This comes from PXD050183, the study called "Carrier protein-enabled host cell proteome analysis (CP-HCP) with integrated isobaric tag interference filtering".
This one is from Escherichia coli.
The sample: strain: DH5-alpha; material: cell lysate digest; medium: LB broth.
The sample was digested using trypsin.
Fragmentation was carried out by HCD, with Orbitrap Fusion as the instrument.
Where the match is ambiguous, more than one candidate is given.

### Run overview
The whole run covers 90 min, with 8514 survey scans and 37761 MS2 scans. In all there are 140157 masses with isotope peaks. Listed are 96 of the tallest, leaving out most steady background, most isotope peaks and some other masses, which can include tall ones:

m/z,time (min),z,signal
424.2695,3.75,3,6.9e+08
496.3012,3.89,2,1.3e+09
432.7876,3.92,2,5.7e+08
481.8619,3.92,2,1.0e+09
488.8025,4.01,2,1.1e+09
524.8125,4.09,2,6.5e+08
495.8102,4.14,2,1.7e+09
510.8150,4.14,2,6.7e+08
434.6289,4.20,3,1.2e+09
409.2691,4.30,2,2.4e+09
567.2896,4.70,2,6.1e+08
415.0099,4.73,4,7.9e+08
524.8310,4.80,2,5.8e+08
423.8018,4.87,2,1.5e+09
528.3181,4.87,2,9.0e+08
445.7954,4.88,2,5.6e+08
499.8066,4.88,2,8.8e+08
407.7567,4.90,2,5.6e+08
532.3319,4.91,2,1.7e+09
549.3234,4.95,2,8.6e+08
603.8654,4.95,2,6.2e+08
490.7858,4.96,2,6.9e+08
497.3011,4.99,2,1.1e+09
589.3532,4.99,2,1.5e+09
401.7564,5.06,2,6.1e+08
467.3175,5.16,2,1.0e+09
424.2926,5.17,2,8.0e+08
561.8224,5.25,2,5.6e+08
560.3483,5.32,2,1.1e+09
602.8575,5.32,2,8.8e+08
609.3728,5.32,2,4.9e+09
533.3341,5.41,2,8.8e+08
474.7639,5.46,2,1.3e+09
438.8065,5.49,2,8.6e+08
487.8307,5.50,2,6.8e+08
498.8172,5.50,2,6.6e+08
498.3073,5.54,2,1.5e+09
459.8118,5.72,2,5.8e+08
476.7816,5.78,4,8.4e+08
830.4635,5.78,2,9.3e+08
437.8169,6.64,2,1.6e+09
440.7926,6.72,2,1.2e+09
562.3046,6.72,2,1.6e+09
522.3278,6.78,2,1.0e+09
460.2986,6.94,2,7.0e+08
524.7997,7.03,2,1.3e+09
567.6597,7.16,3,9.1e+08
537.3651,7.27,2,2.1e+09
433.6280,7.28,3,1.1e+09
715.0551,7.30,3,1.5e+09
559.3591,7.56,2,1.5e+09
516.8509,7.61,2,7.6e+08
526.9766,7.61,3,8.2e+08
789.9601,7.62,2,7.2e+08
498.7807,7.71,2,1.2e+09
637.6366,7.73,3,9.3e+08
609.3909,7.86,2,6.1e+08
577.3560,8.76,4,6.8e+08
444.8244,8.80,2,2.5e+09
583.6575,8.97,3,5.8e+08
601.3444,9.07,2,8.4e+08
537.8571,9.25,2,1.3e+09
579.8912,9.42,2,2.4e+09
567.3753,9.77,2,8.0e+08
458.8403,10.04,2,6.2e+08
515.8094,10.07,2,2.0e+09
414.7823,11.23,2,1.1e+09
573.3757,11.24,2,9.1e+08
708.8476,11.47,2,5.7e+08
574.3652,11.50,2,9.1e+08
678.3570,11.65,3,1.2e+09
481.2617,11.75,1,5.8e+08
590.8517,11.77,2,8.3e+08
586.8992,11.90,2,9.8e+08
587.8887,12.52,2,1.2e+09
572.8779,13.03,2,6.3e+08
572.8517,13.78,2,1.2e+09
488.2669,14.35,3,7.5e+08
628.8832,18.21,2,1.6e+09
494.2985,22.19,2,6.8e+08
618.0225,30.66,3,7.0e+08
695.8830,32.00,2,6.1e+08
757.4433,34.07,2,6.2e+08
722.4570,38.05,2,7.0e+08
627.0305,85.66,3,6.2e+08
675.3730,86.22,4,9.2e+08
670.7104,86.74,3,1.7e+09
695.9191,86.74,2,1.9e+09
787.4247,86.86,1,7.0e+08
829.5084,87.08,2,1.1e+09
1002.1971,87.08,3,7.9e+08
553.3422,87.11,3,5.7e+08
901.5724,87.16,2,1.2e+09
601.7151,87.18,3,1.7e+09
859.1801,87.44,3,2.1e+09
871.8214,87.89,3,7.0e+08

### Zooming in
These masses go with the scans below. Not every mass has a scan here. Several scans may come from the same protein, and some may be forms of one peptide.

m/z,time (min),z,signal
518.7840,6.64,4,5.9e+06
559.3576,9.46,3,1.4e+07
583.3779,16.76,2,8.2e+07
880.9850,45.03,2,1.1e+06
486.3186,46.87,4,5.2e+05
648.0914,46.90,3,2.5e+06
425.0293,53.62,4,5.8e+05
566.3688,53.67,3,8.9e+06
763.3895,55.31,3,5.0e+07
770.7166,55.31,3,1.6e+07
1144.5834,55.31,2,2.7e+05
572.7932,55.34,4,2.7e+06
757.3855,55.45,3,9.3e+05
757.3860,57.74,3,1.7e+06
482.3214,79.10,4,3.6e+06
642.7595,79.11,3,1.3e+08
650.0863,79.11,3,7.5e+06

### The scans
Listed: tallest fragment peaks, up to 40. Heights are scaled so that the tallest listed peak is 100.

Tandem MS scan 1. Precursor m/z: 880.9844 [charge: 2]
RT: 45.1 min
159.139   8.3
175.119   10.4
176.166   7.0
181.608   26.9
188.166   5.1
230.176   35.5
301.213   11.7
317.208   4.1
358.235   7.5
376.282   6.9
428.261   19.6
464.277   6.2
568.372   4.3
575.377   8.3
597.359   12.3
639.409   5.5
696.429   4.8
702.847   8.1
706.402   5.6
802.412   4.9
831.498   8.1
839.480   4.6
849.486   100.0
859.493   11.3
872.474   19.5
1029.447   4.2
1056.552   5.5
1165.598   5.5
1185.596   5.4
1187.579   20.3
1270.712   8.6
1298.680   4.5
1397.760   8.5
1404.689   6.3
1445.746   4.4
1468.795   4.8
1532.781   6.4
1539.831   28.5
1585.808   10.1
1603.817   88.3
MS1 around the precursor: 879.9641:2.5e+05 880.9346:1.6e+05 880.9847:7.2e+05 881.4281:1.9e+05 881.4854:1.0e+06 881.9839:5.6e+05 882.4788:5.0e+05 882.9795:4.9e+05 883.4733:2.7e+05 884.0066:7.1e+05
Top candidate: [TMT6plex]-AGPLAGYPVVDM[Oxidation]GIR, probability 90%
Protein: Elongation factor G (fusA, P0A6N0)
Interpreted peaks:
mz,ion
175.12,y1
301.21,b1
358.24,b2
568.37,b4
639.41,b5
696.43,b6
831.50,a7
859.49,b7
872.47,precursor-NH3++

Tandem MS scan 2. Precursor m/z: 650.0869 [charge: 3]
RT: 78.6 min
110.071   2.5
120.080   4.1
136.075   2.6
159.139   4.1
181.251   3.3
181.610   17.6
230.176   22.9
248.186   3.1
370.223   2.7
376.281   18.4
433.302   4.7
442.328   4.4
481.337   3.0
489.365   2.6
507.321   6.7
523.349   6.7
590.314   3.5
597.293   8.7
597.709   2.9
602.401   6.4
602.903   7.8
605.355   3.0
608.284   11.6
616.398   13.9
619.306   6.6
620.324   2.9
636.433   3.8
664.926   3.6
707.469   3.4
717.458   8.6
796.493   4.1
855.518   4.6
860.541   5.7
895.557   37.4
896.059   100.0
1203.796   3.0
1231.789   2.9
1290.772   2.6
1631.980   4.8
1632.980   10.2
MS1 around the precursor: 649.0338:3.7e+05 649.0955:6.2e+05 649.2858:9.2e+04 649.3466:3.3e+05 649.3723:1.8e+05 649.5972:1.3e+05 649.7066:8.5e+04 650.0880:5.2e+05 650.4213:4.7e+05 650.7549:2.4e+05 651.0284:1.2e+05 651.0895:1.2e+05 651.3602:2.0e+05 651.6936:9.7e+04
Top candidate: [TMT6plex]-AK[TMT6plex]PVLLEPIMK[TMT6plex] with a sodium ion in place of a proton (+21.982 Da) (unlocalised), probability 90%
Protein: Elongation factor G (fusA, P0A6N0)
Interpreted peaks:
mz,ion
376.28,y1
507.32,y2
616.40,b7++
664.93,b8++
717.46,y4
1203.80,a7
1231.79,b7
1290.77,y9

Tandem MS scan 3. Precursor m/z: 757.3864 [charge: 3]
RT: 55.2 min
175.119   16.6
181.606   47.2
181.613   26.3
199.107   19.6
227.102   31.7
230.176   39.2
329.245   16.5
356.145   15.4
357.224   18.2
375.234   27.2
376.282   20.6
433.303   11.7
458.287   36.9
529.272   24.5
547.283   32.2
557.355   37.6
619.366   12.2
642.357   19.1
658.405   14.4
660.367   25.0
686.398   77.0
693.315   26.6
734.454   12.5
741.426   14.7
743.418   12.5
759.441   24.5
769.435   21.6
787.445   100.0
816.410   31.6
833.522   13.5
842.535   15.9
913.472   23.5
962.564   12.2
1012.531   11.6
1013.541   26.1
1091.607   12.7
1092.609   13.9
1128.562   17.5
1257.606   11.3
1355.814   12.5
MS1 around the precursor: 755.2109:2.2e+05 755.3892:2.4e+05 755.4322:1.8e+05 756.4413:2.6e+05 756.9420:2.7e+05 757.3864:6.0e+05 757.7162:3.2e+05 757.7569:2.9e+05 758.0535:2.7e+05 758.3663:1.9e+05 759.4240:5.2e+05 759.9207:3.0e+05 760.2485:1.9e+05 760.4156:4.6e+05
Top candidate: [TMT6plex]-VEVETPEENTGD[Dehydrated]VIGDLSR, probability 35% / [TMT6plex]-VEVETPEENTGDVIGD[Dehydrated]LSR, probability 30% / [TMT6plex]-VEVETPEENTGDVIGDLS[Dehydrated]R, probability 20%
The doubt is over which residue is modified.
Protein: Elongation factor G (fusA, P0A6N0)
Interpreted peaks (first sequence):
mz,ion
175.12,y1
199.11,internal-TP
227.10,internal-PE
329.25,b1
356.15,internal-PEE
357.22,y3-H2O
375.23,y3
458.29,b2
529.27,y5-H2O
547.28,y5
557.36,b3
642.36,y6-H2O
660.37,y6
686.40,b4
741.43,y7-H2O
759.44,y7
769.44,b5-H2O
787.45,b5
913.47,y9
1013.54,b7
1128.56,y11
1257.61,y12

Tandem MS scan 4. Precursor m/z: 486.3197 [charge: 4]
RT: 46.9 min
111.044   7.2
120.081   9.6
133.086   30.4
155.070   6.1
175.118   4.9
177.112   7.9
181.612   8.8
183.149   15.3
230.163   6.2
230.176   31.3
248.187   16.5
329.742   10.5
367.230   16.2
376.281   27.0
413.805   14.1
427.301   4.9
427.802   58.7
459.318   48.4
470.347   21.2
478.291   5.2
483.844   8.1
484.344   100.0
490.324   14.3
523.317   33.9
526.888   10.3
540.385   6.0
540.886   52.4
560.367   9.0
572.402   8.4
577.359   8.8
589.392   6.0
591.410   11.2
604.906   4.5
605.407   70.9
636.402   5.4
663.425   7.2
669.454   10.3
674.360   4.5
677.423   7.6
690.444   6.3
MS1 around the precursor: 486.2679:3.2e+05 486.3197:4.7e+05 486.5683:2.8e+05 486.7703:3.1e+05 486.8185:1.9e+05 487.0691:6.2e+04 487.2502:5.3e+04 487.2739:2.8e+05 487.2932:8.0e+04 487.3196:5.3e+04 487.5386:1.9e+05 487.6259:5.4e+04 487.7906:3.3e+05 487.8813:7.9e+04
Top candidate: [TMT6plex]-AK[TMT6plex]PVLLEPIM[Oxidation]K[TMT6plex], probability 99%
Protein: Elongation factor G (fusA, P0A6N0)
Interpreted peaks:
mz,ion
329.74,b2++
367.23,y4++
376.28,y1
427.80,b4++
459.32,y2-CH4SO
484.34,b5++
523.32,y2
540.89,b6++
572.40,y3-CH4SO
605.41,b7++
636.40,y3
669.45,y4-CH4SO

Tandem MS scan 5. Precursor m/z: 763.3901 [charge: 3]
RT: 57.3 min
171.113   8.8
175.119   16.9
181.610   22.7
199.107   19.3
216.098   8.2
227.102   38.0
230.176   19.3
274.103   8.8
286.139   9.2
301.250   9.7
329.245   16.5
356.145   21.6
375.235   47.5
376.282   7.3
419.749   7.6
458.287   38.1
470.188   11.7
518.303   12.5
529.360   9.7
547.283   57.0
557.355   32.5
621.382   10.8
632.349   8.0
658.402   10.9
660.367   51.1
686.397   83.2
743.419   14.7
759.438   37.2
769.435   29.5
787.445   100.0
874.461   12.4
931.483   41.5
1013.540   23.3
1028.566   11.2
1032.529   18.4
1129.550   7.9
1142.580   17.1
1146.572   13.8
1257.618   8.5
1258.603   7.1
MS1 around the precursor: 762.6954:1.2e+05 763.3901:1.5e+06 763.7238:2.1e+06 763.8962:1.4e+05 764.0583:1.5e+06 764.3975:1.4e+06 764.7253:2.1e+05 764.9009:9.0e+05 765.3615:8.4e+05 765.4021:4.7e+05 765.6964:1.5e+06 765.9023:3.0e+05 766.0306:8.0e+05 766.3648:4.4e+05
Top candidate: [TMT6plex]-VEVETPEENTGDVIGDLSR, probability 99%
Protein: Elongation factor G (fusA, P0A6N0)
Interpreted peaks:
mz,ion
171.11,internal-IG
175.12,y1
199.11,internal-TP
216.10,internal-NT
227.10,internal-PE
274.10,internal-TGD
286.14,internal-IGD
301.25,a1
329.25,b1
356.15,internal-PEE
375.24,y3
458.29,b2
470.19,internal-PEEN
529.36,a3
547.28,y5
557.36,b3
658.40,a4
660.37,y6
686.40,b4
759.44,y7
769.44,b5-H2O
787.45,b5
874.46,y8
931.48,y9
1013.54,b7
1032.53,y10
1129.55,y11-NH3
1142.58,b8
1146.57,y11
1257.62,y12-H2O
1258.60,y12-NH3

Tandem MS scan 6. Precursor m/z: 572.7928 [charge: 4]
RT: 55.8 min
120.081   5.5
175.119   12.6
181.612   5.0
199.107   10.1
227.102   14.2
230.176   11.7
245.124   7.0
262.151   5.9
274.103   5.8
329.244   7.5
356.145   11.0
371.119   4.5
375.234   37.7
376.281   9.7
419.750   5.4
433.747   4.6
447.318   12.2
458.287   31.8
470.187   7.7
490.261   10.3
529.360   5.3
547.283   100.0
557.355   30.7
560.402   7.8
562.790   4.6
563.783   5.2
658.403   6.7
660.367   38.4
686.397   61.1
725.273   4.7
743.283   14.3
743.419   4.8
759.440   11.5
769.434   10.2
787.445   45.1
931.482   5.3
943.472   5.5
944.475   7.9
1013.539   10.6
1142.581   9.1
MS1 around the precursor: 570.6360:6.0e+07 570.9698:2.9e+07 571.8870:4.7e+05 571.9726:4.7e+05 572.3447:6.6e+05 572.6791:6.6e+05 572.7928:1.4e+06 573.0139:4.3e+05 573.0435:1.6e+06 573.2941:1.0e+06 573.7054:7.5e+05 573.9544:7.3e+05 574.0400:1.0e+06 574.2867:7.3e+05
The same neutral mass as scan 5, in a different charge state, but 2 min earlier. Shared peaks include that scan's b7, b8, y1, y3, y5, y6, y7 and y9.
Top candidate: [TMT6plex]-VEVETPEENTGDVIGDLSR, probability 99%
Protein: Elongation factor G (fusA, P0A6N0)
Interpreted peaks:
mz,ion
175.12,y1
199.11,internal-TP
227.10,internal-PE
245.12,y2-NH3
262.15,y2
274.10,internal-TGD
329.24,b1
356.15,internal-PEE
375.23,y3
458.29,b2
470.19,internal-PEEN
490.26,y4
529.36,a3
547.28,y5
557.36,b3
658.40,a4
660.37,y6
686.40,b4
759.44,y7
769.43,b5-H2O
787.45,b5
931.48,y9
1013.54,b7
1142.58,b8

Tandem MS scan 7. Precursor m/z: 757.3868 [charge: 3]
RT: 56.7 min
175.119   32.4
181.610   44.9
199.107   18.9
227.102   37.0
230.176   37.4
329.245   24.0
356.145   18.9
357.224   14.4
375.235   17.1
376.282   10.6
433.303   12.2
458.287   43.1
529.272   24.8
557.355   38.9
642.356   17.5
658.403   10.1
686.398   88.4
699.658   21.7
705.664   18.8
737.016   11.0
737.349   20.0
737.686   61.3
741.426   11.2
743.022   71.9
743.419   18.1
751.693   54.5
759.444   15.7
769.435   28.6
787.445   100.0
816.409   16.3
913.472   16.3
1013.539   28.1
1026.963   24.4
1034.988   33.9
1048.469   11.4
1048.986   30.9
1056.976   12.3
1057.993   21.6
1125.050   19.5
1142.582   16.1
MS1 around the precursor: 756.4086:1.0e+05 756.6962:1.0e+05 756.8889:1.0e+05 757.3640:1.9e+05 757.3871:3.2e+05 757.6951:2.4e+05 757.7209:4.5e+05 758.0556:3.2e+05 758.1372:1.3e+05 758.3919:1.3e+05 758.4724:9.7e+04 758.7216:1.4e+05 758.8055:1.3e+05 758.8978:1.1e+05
Top candidate: no peptide assigned

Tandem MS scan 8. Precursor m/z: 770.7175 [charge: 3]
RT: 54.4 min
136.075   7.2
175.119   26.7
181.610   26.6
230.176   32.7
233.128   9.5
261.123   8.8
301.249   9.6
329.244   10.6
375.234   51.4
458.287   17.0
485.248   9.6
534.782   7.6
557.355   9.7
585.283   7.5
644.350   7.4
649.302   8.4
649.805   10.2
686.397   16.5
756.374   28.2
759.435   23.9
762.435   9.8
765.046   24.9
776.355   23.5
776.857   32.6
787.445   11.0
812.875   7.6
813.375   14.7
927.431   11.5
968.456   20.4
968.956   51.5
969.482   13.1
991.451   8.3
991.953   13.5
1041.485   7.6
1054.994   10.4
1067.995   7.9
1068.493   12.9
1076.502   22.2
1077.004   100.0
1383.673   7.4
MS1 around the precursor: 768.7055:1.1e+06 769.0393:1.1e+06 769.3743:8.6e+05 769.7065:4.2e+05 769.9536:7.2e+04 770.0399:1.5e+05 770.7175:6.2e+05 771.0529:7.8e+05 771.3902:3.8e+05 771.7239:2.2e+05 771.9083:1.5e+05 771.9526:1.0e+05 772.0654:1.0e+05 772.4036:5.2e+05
Relative to scan 5, this peptide measures about 21.98 Da heavier. Recurring here: that scan's b1, b2, b3, b4, b5, y1, y3 and y7.
Top candidate: [TMT6plex]-VEVETPEENTGDVIGDLSR with a sodium ion in place of a proton (+21.982 Da); the site is not settled, probability 90%
Protein: Elongation factor G (fusA, P0A6N0)
Interpreted peaks:
mz,ion
175.12,y1
329.24,b1
375.23,y3
458.29,b2
557.36,b3
649.30,y12++
649.81,y12++ isotope
686.40,b4
759.44,y7
765.05,precursor-NH3+++
787.45,b5
812.88,y15++
813.38,y15++ isotope
991.45,y18++
991.95,y18++ isotope

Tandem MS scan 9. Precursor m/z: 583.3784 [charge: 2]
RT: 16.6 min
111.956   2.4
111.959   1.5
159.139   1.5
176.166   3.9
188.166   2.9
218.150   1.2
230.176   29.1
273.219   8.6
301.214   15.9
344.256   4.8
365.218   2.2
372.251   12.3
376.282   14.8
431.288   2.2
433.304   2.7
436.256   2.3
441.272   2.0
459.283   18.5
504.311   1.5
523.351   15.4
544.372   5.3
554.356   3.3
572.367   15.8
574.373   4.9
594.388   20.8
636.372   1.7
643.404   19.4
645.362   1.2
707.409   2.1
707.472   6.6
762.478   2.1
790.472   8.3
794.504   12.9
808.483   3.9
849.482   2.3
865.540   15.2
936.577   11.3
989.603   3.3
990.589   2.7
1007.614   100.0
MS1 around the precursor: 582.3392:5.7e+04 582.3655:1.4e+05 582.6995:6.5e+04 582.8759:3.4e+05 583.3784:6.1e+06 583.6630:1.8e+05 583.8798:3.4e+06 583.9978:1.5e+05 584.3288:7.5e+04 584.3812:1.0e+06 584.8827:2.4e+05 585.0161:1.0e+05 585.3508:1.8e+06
Top candidate: [TMT6plex]-AASIAFK[TMT6plex], probability 99%
Protein: Elongation factor G (fusA, P0A6N0)
Interpreted peaks:
mz,ion
273.22,a1
301.21,b1
344.26,a2
372.25,b2
376.28,y1
431.29,a3
441.27,b3-H2O
459.28,b3
523.35,y2
544.37,a4
554.36,b4-H2O
572.37,b4
574.37,precursor-H2O++
594.39,y3
643.40,b5
707.47,y4
762.48,a6
790.47,b6
794.50,y5
865.54,y6

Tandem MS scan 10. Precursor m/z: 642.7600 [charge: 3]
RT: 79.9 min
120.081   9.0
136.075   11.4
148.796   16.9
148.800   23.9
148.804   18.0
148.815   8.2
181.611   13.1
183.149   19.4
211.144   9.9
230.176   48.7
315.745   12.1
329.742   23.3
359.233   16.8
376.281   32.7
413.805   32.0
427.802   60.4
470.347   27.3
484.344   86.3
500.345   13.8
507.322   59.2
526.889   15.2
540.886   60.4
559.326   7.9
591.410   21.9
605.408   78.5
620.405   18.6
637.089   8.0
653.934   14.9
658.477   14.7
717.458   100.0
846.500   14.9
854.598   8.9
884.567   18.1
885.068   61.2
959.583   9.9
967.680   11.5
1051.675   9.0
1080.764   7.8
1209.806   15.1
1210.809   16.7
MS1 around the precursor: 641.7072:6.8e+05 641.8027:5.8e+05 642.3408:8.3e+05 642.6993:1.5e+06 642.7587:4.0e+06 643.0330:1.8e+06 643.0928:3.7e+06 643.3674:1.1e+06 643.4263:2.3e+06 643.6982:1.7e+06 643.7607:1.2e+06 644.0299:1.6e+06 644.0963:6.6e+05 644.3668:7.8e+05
Compared with scan 4, the neutral mass is about 15.99 Da lighter. Shared peaks include that scan's b2++, b4++, b5++, b6++, b7++ and y1. Moved by the same mass, divided by the ion's charge: that scan's y2 to 507.32, y3 to 620.41, y4++ to 359.23.
Top candidate: [TMT6plex]-AK[TMT6plex]PVLLEPIMK[TMT6plex], probability 99%
Protein: Elongation factor G (fusA, P0A6N0)
Interpreted peaks:
mz,ion
329.74,b2++
359.23,y4++
376.28,y1
427.80,b4++
484.34,b5++
507.32,y2
540.89,b6++
605.41,b7++
620.41,y3
637.09,precursor-NH3+++
653.93,b8++
658.48,b2
717.46,y4
846.50,y5
854.60,b4
959.58,y6
967.68,b5
1080.76,b6
1209.81,b7
1210.81,b7 isotope

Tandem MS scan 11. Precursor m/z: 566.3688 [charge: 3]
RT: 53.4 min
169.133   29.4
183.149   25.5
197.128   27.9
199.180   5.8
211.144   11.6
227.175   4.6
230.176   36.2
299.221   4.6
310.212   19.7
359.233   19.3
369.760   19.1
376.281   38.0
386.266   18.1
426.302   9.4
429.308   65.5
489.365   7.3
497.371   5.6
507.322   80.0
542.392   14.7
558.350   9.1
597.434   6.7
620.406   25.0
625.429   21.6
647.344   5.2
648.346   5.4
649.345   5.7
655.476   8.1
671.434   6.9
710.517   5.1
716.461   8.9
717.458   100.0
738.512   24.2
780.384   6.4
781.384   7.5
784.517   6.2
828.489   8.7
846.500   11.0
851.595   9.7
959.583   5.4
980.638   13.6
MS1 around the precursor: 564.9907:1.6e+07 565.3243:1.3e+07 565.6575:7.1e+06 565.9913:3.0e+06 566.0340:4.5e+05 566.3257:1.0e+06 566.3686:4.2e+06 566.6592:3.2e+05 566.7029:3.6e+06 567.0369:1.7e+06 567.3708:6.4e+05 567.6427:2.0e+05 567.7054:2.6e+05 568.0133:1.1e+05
Relative to scan 10, the neutral mass is about 229.17 Da lighter. Shared peaks include that scan's y1, y2, y3, y4, y4++, y5 and y6. Moved by the same mass, divided by the ion's charge: scan 10's b2 to 429.31, b4 to 625.43, b5 to 738.51, b5++ to 369.76, b6 to 851.60.
Top candidate: AK[TMT6plex]PVLLEPIMK[TMT6plex], probability 99%
Protein: Elongation factor G (fusA, P0A6N0)
Interpreted peaks:
mz,ion
169.13,internal-PV-CO
183.15,internal-PI-CO
197.13,internal-PV
199.18,internal-LL-CO
211.14,internal-PI
227.18,internal-LL
310.21,internal-PVL
359.23,y4++
369.76,b5++
376.28,y1
426.30,b6++
429.31,b2
507.32,y2
597.43,a4
620.41,y3
625.43,b4
710.52,a5
717.46,y4
738.51,b5
828.49,y5-H2O
846.50,y5
851.60,b6
959.58,y6
980.64,b7

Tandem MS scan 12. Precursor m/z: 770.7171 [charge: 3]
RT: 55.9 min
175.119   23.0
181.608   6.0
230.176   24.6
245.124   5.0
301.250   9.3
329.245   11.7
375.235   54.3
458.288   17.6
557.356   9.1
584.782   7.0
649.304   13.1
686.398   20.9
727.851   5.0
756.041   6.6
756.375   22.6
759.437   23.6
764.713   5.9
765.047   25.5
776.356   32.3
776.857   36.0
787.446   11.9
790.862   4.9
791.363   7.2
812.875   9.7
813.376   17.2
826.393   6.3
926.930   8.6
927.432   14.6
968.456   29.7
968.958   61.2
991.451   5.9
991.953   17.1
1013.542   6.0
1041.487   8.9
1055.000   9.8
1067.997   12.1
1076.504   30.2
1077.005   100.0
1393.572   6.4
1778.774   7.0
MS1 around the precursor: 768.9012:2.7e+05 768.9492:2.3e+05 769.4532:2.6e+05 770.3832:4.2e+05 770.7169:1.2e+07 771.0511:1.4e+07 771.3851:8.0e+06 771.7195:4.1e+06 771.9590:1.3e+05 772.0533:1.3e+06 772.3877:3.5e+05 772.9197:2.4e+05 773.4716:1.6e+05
Same precursor as scan 8, but 2 min later. Recurring here: scan 8's b4, b5, y1, y3, y7, y12++, y15++ and y18++.
Top candidate: [TMT6plex]-VEVETPEENTGDVIGDLSR + a sodium ion in place of a proton (+21.982 Da) (site open), probability 90%
Protein: Elongation factor G (fusA, P0A6N0)
Interpreted peaks:
mz,ion
175.12,y1
245.12,y2-NH3
375.24,y3
557.36,b3
649.30,y12++
686.40,b4
759.44,y7
764.71,precursor-H2O+++
765.05,precursor-NH3+++
787.45,b5
812.88,y15++
813.38,y15++ isotope
926.93,y17++
927.43,y17++ isotope
991.45,y18++
1013.54,b7

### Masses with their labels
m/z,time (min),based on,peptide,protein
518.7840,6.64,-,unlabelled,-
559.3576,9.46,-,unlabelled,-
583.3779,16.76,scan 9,[TMT6plex]-AASIAFK[TMT6plex],fusA
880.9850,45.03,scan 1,[TMT6plex]-AGPLAGYPVVDM[Oxidation]GIR,fusA
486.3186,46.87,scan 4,[TMT6plex]-AK[TMT6plex]PVLLEPIM[Oxidation]K[TMT6plex],fusA
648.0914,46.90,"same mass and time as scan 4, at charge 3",[TMT6plex]-AK[TMT6plex]PVLLEPIM[Oxidation]K[TMT6plex],fusA
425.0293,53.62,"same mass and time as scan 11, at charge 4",AK[TMT6plex]PVLLEPIMK[TMT6plex],fusA
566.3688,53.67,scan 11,AK[TMT6plex]PVLLEPIMK[TMT6plex],fusA
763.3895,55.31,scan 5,[TMT6plex]-VEVETPEENTGDVIGDLSR,fusA
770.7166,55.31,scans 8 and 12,[TMT6plex]-VEVETPEENTGDVIGDLSR + a sodium ion in place of a proton (+21.982 Da) (site open),fusA
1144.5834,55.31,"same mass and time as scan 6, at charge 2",[TMT6plex]-VEVETPEENTGDVIGDLSR,fusA
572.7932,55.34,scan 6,[TMT6plex]-VEVETPEENTGDVIGDLSR,fusA
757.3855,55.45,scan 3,[TMT6plex]-VEVETPEENTGD[Dehydrated]VIGDLSR (site uncertain),fusA
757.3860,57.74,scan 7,unlabelled,-
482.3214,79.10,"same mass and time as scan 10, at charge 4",[TMT6plex]-AK[TMT6plex]PVLLEPIMK[TMT6plex],fusA
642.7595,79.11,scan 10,[TMT6plex]-AK[TMT6plex]PVLLEPIMK[TMT6plex],fusA
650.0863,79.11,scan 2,[TMT6plex]-AK[TMT6plex]PVLLEPIMK[TMT6plex] + a sodium ion in place of a proton (+21.982 Da) (site open),fusA

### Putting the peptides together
- Scans 1, 2, 3, 4, 5, 6, 8, 9, 10, 11 and 12: 4 peptides of Elongation factor G (fusA, P0A6N0). These scans cover residues 563-577, 596-602 and 608-637 of its 704 residues.